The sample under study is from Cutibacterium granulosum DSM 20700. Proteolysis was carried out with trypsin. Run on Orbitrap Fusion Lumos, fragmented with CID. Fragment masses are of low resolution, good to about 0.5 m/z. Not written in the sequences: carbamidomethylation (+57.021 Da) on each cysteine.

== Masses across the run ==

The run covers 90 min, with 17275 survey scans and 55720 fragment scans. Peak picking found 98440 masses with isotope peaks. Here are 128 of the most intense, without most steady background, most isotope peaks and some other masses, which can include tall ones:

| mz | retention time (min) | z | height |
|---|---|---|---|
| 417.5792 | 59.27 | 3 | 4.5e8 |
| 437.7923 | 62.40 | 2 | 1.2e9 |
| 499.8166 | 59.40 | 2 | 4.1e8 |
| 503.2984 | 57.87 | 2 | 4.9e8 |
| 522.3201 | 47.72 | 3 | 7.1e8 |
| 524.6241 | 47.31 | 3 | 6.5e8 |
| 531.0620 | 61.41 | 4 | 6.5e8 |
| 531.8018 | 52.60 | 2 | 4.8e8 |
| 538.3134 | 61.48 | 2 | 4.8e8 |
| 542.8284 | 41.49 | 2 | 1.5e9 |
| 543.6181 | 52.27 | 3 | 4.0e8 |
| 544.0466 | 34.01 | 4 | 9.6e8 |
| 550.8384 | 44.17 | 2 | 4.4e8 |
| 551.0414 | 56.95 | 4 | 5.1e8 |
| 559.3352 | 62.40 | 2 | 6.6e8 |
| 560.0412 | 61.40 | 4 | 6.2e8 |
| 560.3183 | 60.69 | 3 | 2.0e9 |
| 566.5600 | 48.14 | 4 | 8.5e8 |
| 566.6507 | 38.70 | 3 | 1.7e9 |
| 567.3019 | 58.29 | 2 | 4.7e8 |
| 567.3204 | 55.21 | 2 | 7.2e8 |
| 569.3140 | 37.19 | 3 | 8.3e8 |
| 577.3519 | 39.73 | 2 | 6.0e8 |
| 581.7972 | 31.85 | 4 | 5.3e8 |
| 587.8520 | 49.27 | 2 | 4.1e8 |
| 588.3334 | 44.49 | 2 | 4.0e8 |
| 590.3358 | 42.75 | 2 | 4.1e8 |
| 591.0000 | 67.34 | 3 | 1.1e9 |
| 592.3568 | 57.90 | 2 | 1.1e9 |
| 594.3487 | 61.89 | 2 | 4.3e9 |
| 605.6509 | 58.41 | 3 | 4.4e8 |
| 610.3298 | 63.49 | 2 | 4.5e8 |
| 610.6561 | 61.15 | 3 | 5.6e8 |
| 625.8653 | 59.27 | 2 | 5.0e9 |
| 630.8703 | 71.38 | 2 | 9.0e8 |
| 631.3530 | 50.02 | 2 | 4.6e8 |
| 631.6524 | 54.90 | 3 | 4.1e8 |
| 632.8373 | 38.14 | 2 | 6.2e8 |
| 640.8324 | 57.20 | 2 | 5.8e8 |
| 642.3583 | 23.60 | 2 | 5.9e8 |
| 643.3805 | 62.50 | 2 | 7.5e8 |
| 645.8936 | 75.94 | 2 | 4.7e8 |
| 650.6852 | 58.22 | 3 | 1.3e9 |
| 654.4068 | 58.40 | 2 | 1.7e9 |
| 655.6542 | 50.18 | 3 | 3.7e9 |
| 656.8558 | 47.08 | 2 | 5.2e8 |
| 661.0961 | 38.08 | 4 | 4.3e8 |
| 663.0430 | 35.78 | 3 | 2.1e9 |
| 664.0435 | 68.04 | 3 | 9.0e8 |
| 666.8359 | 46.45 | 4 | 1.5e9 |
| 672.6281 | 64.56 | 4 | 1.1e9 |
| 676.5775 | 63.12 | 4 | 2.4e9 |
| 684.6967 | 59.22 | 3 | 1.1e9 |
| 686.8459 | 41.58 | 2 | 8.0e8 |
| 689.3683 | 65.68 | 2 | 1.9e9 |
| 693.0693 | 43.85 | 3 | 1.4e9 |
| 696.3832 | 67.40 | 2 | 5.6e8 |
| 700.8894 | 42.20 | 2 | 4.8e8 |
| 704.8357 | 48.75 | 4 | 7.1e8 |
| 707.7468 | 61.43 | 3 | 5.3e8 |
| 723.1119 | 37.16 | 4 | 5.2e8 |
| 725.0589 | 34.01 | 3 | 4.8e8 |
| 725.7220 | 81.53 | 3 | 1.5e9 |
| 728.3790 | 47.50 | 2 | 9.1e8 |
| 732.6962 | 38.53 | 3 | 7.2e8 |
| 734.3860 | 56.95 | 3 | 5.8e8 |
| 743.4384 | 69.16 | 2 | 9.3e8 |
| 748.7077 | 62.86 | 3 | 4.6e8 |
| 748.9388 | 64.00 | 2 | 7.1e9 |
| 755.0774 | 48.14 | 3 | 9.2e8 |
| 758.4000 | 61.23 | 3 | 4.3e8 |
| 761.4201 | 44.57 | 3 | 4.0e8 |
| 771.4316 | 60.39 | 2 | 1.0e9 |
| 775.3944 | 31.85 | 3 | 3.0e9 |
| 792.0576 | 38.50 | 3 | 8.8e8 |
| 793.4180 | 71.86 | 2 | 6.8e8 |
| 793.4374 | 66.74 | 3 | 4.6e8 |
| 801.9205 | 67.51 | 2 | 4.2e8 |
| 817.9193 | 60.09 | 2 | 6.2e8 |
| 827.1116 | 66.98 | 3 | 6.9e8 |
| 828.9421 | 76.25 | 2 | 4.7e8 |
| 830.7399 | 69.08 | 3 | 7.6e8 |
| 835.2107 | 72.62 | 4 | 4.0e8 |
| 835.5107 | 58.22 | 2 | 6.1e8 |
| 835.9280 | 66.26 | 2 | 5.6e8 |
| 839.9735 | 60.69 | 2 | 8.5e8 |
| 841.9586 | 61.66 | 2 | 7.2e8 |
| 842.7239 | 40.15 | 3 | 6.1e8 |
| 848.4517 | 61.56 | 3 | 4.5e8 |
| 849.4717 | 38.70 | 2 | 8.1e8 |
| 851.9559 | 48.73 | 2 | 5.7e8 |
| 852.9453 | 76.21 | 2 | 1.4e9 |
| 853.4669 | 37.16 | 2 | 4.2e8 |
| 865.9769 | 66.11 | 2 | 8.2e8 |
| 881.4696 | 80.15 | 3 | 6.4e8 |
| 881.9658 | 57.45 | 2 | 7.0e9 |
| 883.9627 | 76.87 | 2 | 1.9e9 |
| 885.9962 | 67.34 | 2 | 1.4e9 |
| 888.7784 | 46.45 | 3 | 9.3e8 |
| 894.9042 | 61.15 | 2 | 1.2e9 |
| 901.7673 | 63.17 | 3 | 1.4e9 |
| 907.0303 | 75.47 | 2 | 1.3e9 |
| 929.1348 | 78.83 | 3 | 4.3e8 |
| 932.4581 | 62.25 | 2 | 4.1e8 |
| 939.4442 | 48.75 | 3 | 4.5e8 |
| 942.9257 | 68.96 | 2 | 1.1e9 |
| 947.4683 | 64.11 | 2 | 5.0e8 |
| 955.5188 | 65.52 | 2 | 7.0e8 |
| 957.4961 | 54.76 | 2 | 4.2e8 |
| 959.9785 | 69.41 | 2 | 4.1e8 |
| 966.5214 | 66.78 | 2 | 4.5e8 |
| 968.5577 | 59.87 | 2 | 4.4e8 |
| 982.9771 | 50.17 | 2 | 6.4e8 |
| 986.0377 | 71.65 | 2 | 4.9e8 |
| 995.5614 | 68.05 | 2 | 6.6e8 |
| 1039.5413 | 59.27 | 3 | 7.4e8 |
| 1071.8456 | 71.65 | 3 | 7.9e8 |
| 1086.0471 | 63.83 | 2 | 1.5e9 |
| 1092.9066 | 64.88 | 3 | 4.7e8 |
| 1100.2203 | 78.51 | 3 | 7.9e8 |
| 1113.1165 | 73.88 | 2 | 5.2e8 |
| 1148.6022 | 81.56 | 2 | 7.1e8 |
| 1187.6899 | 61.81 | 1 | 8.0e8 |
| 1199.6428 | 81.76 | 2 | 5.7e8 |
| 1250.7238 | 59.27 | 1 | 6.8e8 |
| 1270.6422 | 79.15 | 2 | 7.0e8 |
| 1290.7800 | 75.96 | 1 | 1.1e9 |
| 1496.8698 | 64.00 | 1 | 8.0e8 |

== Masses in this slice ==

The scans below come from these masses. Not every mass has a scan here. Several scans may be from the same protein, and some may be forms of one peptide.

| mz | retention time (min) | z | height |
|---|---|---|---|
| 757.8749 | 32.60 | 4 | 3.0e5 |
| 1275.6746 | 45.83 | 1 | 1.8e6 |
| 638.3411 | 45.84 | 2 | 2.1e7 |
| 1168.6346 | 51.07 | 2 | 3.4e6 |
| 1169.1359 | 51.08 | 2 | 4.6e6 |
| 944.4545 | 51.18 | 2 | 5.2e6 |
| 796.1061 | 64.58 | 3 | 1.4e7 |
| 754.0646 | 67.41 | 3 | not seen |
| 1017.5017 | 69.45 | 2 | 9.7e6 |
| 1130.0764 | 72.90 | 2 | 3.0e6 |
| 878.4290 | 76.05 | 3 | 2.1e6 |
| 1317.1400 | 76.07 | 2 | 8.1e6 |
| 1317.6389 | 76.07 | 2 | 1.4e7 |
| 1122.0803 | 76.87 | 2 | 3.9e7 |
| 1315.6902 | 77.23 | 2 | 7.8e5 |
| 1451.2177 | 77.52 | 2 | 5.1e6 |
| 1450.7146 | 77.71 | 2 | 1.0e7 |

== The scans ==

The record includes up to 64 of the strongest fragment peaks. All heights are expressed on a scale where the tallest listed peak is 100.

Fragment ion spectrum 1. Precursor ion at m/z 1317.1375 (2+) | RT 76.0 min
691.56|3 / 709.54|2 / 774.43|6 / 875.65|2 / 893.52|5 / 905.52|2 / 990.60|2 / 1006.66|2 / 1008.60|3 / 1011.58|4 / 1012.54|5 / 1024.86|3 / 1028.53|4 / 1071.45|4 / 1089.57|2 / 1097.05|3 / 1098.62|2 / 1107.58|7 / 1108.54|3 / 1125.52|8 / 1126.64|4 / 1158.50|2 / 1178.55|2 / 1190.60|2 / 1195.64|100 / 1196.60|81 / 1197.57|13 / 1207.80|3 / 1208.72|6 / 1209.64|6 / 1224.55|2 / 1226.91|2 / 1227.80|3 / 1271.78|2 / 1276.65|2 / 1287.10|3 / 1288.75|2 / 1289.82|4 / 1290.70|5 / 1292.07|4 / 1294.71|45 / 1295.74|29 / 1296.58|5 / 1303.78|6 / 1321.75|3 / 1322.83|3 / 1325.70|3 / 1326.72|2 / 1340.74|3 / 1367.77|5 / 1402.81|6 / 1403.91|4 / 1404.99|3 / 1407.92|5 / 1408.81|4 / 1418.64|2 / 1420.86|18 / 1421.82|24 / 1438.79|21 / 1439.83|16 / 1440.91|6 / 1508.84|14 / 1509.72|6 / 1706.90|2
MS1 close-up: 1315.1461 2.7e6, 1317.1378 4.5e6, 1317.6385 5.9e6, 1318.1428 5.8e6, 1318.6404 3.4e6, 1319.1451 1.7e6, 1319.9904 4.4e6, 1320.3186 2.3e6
Candidates, best first:
#1 SYLTMLTTDVTLVPSPYTGDDSTR 0.90
Interpreted peaks:
- 691.56: b6-H2O
- 709.54: b6
- 893.52: b8-H2O
- 1008.60: b9-H2O
- 1011.58: y9
- 1098.62: y10
- 1107.58: b10-H2O
- 1108.54: b10-H2O M+1
- 1178.55: y11-NH3
- 1195.64: y11
- 1196.60: y11 M+1
- 1208.72: b11-H2O
- 1276.65: y12-H2O
- 1294.71: y12
- 1295.74: y12 M+1
- 1321.75: b12-H2O
- 1322.83: b12-H2O M+1
- 1407.92: y13
- 1408.81: y13 M+1
- 1420.86: b13-H2O
- 1421.82: b13-NH3
- 1438.79: b13
- 1439.83: b13 M+1
- 1508.84: y14
- 1509.72: y14 M+1

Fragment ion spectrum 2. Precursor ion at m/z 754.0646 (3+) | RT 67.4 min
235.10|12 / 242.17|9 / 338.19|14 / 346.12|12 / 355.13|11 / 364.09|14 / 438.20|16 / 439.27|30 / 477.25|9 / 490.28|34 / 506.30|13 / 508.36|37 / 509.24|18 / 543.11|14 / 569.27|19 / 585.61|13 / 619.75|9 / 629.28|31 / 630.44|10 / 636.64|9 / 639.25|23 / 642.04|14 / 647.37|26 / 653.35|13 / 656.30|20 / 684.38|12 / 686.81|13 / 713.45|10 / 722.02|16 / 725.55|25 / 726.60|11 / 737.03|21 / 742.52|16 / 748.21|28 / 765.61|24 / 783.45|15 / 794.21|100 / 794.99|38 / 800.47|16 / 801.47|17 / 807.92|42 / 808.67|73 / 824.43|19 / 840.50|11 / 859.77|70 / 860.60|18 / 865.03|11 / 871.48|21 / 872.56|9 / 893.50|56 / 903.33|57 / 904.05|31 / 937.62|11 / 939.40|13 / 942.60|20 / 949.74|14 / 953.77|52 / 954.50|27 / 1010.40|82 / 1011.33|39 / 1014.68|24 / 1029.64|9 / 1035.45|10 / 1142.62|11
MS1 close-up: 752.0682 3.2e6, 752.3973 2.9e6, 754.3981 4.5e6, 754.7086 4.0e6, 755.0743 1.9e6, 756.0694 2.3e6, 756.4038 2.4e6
Candidates, best first:
#1 QIITSMGSGATASLAAFDHLIR 0.99
Interpreted peaks:
- 242.17: b2
- 355.13: b3
- 438.20: b4-H2O or b9 2+
- 439.27: b4-NH3 or y12 3+
- 653.35: y5
- 656.30: b6-H2O
- 722.02: y14 2+ or b16-H2O 2+
- 748.21: parent-H2O 3+
- 765.61: y15 2+
- 783.45: y6-NH3
- 794.21: y16 2+
- 800.47: y6
- 801.47: b8-NH3
- 859.77: y17 2+
- 871.48: y7
- 872.56: y7 M+1
- 903.33: y18 2+
- 942.60: y8
- 953.77: y19 2+
- 1010.40: y20 2+
- 1142.62: y10

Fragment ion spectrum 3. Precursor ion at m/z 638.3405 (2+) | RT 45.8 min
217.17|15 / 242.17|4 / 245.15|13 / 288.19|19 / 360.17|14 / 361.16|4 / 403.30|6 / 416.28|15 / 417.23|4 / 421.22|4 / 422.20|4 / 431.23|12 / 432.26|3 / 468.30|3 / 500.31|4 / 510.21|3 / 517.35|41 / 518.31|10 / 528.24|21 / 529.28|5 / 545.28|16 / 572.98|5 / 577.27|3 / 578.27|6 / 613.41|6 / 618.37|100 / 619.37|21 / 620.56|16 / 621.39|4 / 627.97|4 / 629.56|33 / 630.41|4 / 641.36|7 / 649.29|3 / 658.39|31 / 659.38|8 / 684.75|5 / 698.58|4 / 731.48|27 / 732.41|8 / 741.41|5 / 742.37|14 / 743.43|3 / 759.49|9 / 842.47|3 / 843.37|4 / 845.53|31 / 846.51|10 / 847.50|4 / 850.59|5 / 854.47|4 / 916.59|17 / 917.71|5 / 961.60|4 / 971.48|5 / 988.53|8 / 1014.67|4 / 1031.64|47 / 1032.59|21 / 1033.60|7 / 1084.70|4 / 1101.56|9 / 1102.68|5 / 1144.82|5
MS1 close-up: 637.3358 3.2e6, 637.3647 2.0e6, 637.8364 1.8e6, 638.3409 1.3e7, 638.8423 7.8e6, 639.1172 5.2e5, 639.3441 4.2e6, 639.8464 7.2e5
Candidates, best first:
#1 MLDANLTTQLR 0.99
Interpreted peaks:
- 217.17: a2
- 245.15: b2
- 288.19: y2
- 360.17: b3
- 361.16: b3 M+1
- 403.30: a4
- 416.28: y3
- 417.23: y3 M+1
- 431.23: b4
- 432.26: b4 M+1
- 500.31: y4-NH3
- 517.35: y4
- 518.31: y4 M+1
- 528.24: b5-NH3
- 529.28: b5-NH3 M+1
- 545.28: b5
- 572.98: y10 2+
- 618.37: y5
- 619.37: y5 M+1
- 629.56: parent-H2O 2+
- 641.36: b6-NH3
- 658.39: b6
- 659.38: b6 M+1
- 731.48: y6
- 732.41: y6 M+1
- 741.41: b7-H2O
- 742.37: b7-NH3
- 743.43: b7-NH3 M+1
- 759.49: b7
- 842.47: b8-H2O
- 843.37: b8-NH3
- 845.53: y7
- 846.51: y7 M+1
- 916.59: y8
- 917.71: y8 M+1
- 971.48: b9-NH3
- 988.53: b9
- 1031.64: y9
- 1032.59: y9 M+1
- 1101.56: b10
- 1102.68: b10 M+1
- 1144.82: y10

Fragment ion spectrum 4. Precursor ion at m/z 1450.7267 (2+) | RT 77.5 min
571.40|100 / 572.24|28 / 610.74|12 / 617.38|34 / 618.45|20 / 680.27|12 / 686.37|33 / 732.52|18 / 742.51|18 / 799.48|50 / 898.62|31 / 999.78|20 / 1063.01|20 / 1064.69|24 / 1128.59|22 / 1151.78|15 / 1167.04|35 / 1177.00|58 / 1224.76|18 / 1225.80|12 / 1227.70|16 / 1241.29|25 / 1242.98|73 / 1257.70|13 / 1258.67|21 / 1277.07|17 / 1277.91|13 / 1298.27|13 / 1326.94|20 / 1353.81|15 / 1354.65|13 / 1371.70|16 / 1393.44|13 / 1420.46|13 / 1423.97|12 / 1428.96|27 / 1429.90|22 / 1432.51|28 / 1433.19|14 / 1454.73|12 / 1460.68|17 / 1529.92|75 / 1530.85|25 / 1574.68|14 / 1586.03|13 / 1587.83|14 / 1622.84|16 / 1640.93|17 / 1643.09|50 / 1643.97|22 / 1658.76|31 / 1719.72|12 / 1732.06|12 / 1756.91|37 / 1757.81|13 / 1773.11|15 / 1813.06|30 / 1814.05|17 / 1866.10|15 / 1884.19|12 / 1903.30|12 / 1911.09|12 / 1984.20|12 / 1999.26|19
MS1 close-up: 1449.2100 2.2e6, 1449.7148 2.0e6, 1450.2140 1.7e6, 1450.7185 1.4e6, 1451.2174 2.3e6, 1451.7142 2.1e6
Candidates, best first:
#1 DSQGDVVNSGEGLLTWNETVLDPSVIR 0.99
Interpreted peaks:
- 571.40: y5
- 572.24: y5 M+1
- 686.37: y6
- 799.48: y7
- 898.62: y8
- 999.78: y9
- 1128.59: y10 or b12-NH3
- 1224.76: y11-H2O
- 1225.80: y11-H2O M+1
- 1242.98: y11
- 1258.67: b13
- 1353.81: b14-H2O
- 1371.70: b14
- 1393.44: y26 2+
- 1428.96: y12
- 1429.90: y12 M+1
- 1454.73: b15-H2O
- 1529.92: y13
- 1530.85: y13 M+1
- 1640.93: b16-H2O
- 1643.09: y14
- 1643.97: y14 M+1
- 1658.76: b16
- 1813.06: y16
- 1814.05: y16 M+1
- 1999.26: y18

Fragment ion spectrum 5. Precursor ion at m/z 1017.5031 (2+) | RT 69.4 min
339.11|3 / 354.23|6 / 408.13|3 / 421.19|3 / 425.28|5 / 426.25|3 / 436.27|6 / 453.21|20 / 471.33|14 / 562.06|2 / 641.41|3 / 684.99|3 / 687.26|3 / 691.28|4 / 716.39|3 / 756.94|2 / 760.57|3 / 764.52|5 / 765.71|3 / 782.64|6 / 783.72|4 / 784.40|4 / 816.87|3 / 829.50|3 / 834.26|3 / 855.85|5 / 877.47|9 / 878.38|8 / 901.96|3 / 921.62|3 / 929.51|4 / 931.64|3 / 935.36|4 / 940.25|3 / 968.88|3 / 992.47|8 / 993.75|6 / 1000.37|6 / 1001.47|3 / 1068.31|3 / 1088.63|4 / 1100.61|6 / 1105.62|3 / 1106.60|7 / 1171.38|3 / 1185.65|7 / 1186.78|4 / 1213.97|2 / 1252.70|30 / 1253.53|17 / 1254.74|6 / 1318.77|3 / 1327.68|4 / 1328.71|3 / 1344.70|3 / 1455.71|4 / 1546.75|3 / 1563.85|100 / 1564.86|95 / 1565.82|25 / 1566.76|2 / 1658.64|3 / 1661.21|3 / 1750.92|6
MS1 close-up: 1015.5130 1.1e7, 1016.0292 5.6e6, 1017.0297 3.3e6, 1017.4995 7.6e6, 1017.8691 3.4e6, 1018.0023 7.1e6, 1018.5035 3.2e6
Candidates, best first:
#1 GVQSVPTIFLDGEEWGSGR 0.90
Interpreted peaks:
- 354.23: b4-H2O
- 453.21: b5-H2O
- 471.33: b5
- 641.41: a7
- 691.28: y6
- 764.52: b8-H2O
- 877.47: y8
- 929.51: b9
- 992.47: y9
- 1088.63: y10-NH3
- 1105.62: y10
- 1252.70: y11
- 1253.53: y11 M+1
- 1455.71: b14-NH3
- 1546.75: y14-NH3
- 1563.85: y14
- 1564.86: y14 M+1

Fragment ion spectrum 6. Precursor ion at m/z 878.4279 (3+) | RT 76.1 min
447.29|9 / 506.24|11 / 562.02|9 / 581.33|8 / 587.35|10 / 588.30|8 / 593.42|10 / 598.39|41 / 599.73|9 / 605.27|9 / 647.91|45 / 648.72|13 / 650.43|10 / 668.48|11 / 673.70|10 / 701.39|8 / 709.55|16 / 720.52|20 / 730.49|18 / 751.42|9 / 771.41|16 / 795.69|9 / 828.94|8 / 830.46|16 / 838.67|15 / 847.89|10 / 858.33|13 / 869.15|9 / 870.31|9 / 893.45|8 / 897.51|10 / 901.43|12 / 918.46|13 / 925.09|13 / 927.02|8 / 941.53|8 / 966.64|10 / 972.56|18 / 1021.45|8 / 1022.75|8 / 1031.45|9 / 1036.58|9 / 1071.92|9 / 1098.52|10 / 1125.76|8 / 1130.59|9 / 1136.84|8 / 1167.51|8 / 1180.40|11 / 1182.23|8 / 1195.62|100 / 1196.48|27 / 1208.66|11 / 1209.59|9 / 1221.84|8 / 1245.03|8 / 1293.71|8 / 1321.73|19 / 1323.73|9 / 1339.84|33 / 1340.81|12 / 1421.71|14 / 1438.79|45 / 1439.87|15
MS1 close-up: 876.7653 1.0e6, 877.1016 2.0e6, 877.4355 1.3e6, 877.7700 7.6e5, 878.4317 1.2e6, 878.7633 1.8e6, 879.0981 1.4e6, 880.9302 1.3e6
Same neutral mass as scan 1, at another charge and at about the same time. Shared peaks include that scan's b6, b13, y10 and y11.
Candidates, best first:
#1 SYLTMLTTDVTLVPSPYTGDDSTR 0.90
Interpreted peaks:
- 447.29: b4-H2O
- 593.42: y5
- 598.39: y11 2+
- 647.91: y12 2+
- 650.43: y6
- 709.55: b6
- 751.42: y7
- 893.45: b8-H2O
- 897.51: y8-NH3
- 1021.45: b19 2+
- 1098.52: y10
- 1125.76: b10
- 1195.62: y11
- 1196.48: y11 M+1
- 1208.66: b11-H2O
- 1209.59: b11-H2O M+1
- 1339.84: b12
- 1340.81: b12 M+1
- 1438.79: b13
- 1439.87: b13 M+1

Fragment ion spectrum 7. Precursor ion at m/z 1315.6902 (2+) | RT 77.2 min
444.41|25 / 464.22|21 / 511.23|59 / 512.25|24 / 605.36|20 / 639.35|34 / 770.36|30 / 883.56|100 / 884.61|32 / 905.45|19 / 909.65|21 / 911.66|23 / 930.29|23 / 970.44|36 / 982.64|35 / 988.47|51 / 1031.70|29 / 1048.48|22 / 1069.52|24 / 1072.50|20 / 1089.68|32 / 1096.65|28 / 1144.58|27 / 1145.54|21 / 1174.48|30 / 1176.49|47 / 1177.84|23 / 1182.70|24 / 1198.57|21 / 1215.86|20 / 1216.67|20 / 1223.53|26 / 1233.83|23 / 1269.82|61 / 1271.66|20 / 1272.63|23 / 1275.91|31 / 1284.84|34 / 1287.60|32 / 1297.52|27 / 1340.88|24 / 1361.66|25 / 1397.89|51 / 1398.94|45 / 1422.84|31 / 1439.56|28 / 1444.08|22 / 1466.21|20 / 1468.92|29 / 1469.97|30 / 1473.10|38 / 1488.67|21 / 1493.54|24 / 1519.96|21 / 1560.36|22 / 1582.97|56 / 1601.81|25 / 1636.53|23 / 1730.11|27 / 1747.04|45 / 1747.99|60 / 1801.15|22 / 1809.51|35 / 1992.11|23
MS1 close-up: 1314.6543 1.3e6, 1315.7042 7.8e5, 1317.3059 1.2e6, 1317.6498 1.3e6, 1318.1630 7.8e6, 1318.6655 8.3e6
Candidates, best first: not identified

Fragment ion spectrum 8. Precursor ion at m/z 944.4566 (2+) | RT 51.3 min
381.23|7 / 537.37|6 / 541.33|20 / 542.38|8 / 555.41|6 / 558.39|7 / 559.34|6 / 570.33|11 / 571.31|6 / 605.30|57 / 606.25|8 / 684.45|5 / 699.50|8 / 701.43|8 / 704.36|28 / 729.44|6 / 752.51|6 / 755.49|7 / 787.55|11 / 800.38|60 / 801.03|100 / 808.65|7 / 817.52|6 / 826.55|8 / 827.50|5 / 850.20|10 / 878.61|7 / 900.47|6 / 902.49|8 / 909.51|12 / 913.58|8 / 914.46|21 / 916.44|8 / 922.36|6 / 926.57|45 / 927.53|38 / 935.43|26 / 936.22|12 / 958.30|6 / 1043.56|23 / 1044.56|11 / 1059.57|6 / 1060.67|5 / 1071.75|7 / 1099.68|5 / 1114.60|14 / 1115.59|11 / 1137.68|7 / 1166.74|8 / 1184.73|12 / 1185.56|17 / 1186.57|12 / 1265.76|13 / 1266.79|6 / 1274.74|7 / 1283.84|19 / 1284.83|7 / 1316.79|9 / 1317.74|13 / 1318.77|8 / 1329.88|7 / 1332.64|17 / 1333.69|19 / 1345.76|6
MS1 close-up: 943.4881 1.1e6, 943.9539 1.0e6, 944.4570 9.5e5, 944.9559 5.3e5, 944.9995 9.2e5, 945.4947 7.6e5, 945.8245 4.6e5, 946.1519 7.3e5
Candidates, best first:
#1 TSVPGIFAAGDCTTQAYK selected as M+1 0.90
Interpreted peaks:
- 381.23: y3
- 537.37: b6-H2O
- 555.41: b6
- 684.45: b7-H2O
- 755.49: b8-H2O
- 800.38: y15 2+
- 826.55: b9-H2O
- 850.20: y16 2+
- 1043.56: y9
- 1044.56: y9 M+1
- 1114.60: y10
- 1115.59: y10 M+1
- 1185.56: y11
- 1186.57: y11 M+1
- 1332.64: y12

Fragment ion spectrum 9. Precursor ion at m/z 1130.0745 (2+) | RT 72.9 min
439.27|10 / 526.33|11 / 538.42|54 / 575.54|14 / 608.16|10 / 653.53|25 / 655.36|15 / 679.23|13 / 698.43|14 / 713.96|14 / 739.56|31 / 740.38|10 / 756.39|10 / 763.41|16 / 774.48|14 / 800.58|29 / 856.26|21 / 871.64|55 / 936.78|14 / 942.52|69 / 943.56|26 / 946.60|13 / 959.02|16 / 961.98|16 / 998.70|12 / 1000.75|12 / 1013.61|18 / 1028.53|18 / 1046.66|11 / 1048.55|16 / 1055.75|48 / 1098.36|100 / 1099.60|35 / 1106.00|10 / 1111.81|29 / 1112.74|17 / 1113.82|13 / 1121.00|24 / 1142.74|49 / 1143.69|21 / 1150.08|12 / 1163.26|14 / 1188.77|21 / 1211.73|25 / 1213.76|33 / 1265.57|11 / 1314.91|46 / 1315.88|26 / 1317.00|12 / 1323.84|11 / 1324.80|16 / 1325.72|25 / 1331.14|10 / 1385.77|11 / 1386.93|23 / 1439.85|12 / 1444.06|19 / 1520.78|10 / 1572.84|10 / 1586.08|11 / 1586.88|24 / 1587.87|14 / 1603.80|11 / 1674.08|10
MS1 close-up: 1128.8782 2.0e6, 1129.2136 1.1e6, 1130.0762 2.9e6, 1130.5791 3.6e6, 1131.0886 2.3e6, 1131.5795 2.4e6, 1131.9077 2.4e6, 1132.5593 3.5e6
Compared with scan 2, this peptide measures about 1.04 Da lighter. Recurring here: that scan's y5, y6, y7, y8 and y10.
Candidates, best first:
#1 [Gln->pyro-Glu]-QIITSM[Oxidation]GSGATASLAAFDHLIR 0.99
Interpreted peaks:
- 439.27: b4
- 526.33: b5
- 538.42: y4
- 653.53: y5
- 655.36: b6-H2O
- 800.58: y6
- 871.64: y7
- 942.52: y8
- 943.56: y8 M+1
- 1028.53: b11-H2O
- 1046.66: b11
- 1055.75: y9
- 1142.74: y10
- 1143.69: y10 M+1
- 1213.76: y11
- 1314.91: y12
- 1315.88: y12 M+1
- 1385.77: y13
- 1586.88: y16
- 1587.87: y16 M+1

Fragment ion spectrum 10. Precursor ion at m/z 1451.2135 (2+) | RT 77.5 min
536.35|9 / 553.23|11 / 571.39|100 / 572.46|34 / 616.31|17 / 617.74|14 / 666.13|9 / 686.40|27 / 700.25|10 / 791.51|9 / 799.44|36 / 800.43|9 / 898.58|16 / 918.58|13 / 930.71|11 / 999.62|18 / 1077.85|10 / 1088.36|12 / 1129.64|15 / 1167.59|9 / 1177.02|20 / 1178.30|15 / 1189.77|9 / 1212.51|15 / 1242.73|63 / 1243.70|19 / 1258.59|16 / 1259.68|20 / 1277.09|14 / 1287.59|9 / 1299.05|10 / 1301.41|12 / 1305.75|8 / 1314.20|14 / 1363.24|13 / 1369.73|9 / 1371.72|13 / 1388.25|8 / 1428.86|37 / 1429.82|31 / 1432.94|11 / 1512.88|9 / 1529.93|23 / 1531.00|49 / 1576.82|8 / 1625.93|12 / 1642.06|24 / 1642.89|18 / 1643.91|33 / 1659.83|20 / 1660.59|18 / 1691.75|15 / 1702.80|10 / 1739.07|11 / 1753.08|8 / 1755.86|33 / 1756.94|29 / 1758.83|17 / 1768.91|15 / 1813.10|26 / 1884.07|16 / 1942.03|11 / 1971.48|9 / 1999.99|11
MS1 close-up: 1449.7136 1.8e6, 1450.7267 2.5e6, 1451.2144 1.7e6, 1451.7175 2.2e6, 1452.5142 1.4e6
Candidates, best first:
#1 DSQGDVVN[Deamidated]SGEGLLTWNETVLDPSVIR 0.15
#2 DSQGDVVNSGEGLLTWN[Deamidated]ETVLDPSVIR 0.15
#3 DSQGDVVNSGEGLLTWNETVLDPSVIR selected as M+1 0.15
#4 DSQ[Deamidated]GDVVNSGEGLLTWNETVLDPSVIR 0.05
Interpreted peaks for the first candidate:
- 571.39: y5
- 572.46: y5 M+1
- 686.40: y6
- 799.44: y7
- 800.43: y7 M+1
- 898.58: y8
- 999.62: y9
- 1242.73: y11
- 1243.70: y11 M+1
- 1259.68: b13
- 1428.86: y12
- 1429.82: y12 M+1
- 1529.93: y13
- 1625.93: y14-NH3
- 1642.89: y14
- 1659.83: b16
- 1755.86: y15 or b17-H2O
- 1813.10: y16
- 1942.03: y17

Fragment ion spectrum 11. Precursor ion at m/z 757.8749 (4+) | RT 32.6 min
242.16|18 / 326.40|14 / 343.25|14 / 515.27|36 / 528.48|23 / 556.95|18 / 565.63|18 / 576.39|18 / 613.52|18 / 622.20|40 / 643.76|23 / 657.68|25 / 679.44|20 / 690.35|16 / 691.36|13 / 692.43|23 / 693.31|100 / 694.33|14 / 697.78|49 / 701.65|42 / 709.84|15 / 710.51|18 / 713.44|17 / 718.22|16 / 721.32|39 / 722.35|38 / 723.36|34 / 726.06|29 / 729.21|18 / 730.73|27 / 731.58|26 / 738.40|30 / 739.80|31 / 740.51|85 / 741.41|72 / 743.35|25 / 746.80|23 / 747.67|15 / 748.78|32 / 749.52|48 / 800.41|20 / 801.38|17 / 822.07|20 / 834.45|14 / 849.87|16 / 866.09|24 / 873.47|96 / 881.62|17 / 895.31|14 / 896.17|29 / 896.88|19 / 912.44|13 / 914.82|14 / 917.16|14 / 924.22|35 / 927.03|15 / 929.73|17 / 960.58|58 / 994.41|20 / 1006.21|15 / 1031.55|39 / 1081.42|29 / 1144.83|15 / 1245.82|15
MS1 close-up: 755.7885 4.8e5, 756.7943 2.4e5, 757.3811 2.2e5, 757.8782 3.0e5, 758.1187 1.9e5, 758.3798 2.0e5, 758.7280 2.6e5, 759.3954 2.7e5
Candidates, best first: no reliable match

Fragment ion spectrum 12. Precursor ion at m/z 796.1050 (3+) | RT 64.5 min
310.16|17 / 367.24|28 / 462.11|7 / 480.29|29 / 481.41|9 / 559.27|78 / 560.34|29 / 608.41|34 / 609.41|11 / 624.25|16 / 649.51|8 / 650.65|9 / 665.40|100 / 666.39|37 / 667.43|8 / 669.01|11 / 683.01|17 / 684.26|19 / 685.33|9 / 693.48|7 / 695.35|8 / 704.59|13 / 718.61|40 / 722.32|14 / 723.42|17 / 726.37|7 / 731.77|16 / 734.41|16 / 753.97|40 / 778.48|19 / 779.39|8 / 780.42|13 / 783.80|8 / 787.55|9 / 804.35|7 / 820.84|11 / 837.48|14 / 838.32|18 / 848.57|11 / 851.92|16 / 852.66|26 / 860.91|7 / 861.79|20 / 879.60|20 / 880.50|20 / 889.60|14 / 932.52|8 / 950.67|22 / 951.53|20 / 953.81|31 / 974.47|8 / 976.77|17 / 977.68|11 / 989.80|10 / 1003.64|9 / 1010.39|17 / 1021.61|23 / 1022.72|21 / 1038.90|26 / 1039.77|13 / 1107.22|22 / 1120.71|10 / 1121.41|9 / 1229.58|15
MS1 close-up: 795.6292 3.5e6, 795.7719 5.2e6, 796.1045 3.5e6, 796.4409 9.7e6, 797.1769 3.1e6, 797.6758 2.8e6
Candidates, best first: no confident match

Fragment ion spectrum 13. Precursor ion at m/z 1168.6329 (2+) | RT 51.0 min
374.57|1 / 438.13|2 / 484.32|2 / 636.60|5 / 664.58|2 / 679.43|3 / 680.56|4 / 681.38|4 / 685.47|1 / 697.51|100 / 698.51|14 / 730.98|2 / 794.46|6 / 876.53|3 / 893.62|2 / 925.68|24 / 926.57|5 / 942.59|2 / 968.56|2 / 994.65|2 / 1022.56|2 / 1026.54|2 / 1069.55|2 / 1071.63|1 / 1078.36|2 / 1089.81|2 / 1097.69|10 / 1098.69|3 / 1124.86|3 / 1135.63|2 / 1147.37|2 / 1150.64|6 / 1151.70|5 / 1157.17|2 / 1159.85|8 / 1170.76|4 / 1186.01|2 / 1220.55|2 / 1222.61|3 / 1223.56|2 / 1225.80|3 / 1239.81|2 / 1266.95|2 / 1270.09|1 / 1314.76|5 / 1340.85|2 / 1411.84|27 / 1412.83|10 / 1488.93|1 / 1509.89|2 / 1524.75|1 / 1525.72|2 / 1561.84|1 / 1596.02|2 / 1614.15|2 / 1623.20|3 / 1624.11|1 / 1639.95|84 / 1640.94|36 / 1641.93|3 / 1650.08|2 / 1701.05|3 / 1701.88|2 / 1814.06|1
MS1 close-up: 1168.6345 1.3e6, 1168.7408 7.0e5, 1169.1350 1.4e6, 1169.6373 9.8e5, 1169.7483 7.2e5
Candidates, best first:
#1 GRPVLISSTGEQADLDGPVLVGR 0.90
Interpreted peaks:
- 636.60: b6
- 680.56: y7-NH3
- 697.51: y7
- 698.51: y7 M+1
- 794.46: y8-H2O
- 893.62: b9-H2O
- 925.68: y9
- 926.57: y9 M+1
- 1097.69: b11
- 1098.69: b11 M+1
- 1159.85: parent-H2O 2+
- 1225.80: b12
- 1411.84: b14
- 1412.83: b14 M+1
- 1596.02: y16-H2O
- 1639.95: b16
- 1640.94: b16 M+1
- 1701.05: y17
- 1701.88: y17 M+1

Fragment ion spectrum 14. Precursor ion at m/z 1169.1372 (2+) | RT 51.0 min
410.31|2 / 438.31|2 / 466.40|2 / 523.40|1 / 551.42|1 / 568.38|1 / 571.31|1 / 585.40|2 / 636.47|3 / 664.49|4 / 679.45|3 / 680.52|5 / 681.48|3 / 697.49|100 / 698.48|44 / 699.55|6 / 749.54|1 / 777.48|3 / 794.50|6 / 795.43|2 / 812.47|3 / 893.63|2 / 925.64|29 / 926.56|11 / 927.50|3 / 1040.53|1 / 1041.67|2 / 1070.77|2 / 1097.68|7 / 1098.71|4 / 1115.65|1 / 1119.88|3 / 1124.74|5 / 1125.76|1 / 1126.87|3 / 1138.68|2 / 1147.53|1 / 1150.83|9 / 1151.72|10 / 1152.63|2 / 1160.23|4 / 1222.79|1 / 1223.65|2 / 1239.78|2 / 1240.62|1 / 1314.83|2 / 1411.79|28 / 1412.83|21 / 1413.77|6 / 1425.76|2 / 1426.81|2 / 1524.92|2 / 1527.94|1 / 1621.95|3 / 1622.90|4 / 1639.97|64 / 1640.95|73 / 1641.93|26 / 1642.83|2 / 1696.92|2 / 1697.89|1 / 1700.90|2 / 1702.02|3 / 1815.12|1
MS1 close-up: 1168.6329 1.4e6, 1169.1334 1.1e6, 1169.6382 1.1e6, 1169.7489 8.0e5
Candidates, best first:
#1 GRPVLISSTGEQADLDGPVLVGR selected as M+1 0.90
Interpreted peaks:
- 636.47: b6
- 679.45: y7-H2O
- 680.52: y7-NH3
- 697.49: y7
- 698.48: y7 M+1
- 794.50: y8-H2O
- 812.47: y8
- 893.63: b9-H2O
- 925.64: y9
- 926.56: y9 M+1
- 1097.68: b11
- 1098.71: b11 M+1
- 1239.78: y12
- 1240.62: y12 M+1
- 1411.79: b14
- 1412.83: b14 M+1
- 1621.95: b16-H2O
- 1622.90: b16-NH3
- 1639.97: b16
- 1640.95: b16 M+1
- 1696.92: b17
- 1697.89: b17 M+1

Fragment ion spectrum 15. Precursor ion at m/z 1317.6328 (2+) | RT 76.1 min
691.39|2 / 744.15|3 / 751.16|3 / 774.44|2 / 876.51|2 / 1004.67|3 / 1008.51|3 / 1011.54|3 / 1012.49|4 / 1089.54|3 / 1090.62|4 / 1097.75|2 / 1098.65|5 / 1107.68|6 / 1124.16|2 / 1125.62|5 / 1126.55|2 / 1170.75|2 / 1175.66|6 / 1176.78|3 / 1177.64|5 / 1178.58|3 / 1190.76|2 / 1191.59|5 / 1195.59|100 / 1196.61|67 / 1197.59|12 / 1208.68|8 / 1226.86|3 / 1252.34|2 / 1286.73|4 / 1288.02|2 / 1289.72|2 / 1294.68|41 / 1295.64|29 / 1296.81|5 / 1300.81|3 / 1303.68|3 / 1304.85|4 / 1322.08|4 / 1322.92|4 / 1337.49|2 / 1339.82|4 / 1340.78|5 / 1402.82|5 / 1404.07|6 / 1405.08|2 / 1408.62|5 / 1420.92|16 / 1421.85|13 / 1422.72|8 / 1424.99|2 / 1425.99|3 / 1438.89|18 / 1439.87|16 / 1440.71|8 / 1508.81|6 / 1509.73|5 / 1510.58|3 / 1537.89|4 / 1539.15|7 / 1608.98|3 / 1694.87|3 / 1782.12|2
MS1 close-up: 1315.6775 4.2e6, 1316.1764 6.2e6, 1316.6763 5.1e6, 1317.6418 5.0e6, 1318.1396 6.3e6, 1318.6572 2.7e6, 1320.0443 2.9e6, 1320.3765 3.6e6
Candidates, best first: unknown

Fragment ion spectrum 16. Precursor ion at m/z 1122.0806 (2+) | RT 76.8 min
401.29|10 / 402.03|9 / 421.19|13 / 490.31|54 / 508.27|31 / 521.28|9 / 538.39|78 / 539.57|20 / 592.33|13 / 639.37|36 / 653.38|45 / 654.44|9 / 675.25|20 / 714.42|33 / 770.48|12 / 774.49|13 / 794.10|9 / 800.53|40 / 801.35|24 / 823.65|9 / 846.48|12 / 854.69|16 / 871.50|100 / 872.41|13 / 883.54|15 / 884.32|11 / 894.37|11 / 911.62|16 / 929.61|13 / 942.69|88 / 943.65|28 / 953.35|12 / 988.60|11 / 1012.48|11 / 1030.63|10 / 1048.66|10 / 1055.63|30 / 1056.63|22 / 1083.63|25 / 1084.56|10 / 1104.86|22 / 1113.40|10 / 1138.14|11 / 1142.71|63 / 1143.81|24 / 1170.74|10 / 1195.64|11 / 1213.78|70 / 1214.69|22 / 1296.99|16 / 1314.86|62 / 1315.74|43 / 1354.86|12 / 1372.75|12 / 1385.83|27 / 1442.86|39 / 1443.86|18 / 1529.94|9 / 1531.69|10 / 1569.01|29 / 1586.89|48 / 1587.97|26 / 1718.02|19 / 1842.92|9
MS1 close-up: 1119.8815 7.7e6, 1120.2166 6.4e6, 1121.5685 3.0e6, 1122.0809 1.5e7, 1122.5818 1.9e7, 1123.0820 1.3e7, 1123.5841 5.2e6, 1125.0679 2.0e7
Relative to scan 9, the neutral mass is about 15.99 Da lighter. Recurring here: that scan's y7, y8, y9, y10, y11, y12, y13 and y16. Moved by the same mass: that scan's b11 to 1030.63.
Candidates, best first:
#1 [Gln->pyro-Glu]-QIITSMGSGATASLAAFDHLIR 0.99
Interpreted peaks:
- 401.29: y3
- 508.27: b5-H2O
- 538.39: y4
- 539.57: y4 M+1
- 639.37: b6-H2O
- 653.38: y5
- 654.44: y5 M+1
- 714.42: b7
- 794.10: y16 2+
- 800.53: y6
- 871.50: y7
- 872.41: y7 M+1
- 911.62: b10-H2O
- 929.61: b10
- 942.69: y8
- 943.65: y8 M+1
- 1012.48: b11-H2O
- 1030.63: b11
- 1055.63: y9
- 1056.63: y9 M+1
- 1083.63: b12-H2O
- 1113.40: parent-H2O 2+
- 1142.71: y10
- 1143.81: y10 M+1
- 1213.78: y11
- 1214.69: y11 M+1
- 1314.86: y12
- 1315.74: y12 M+1
- 1372.75: b15
- 1385.83: y13
- 1442.86: y14
- 1529.94: y15
- 1586.89: y16
- 1587.97: y16 M+1
- 1718.02: y17
- 1842.92: b19

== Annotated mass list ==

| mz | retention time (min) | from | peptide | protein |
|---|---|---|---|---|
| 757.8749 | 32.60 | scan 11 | unknown | - |
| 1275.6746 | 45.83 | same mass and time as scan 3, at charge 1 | MLDANLTTQLR | Alkyl hydroperoxide reductase (U1GES2) |
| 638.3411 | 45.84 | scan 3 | MLDANLTTQLR | Alkyl hydroperoxide reductase (U1GES2) |
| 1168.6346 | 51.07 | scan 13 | GRPVLISSTGEQADLDGPVLVGR | FHA domain-containing protein (A0A9X5LU58) |
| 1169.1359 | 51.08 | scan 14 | GRPVLISSTGEQADLDGPVLVGR selected as M+1 | FHA domain-containing protein (A0A9X5LU58) |
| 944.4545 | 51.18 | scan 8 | TSVPGIFAAGDCTTQAYK selected as M+1 | Alkyl hydroperoxide reductase (U1GES2) |
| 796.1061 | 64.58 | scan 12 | unknown | - |
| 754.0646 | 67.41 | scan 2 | QIITSMGSGATASLAAFDHLIR | Alkyl hydroperoxide reductase (U1GES2) |
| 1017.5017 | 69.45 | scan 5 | GVQSVPTIFLDGEEWGSGR | Alkyl hydroperoxide reductase (U1GES2) |
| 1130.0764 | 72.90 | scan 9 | [Gln->pyro-Glu]-QIITSM[Oxidation]GSGATASLAAFDHLIR | Alkyl hydroperoxide reductase (U1GES2) |
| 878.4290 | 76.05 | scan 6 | SYLTMLTTDVTLVPSPYTGDDSTR | Alkyl hydroperoxide reductase (U1GES2) |
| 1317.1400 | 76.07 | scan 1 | SYLTMLTTDVTLVPSPYTGDDSTR | Alkyl hydroperoxide reductase (U1GES2) |
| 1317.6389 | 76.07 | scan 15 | unknown | - |
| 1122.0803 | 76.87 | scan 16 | [Gln->pyro-Glu]-QIITSMGSGATASLAAFDHLIR | Alkyl hydroperoxide reductase (U1GES2) |
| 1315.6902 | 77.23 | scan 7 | unknown | - |
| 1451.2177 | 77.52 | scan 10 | DSQGDVVN[Deamidated]SGEGLLTWNETVLDPSVIR (only a guess) | FHA domain-containing protein (A0A9X5LU58), if the peptide is right |
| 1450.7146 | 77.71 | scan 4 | DSQGDVVNSGEGLLTWNETVLDPSVIR | FHA domain-containing protein (A0A9X5LU58) |

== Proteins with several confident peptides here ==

- Scans 1, 2, 3, 5, 6, 8, 9 and 16: 5 peptides of Alkyl hydroperoxide reductase (H641_05580, U1GES2). These scans cover residues 1-35, 172-190 and 479-518 of its 521 residues.
- Scans 4, 13 and 14: 2 peptides of FHA domain-containing protein (L860_06325, A0A9X5LU58). These scans cover residues 93-119 and 272-294 of its 382 residues. Scan 10 may belong here too.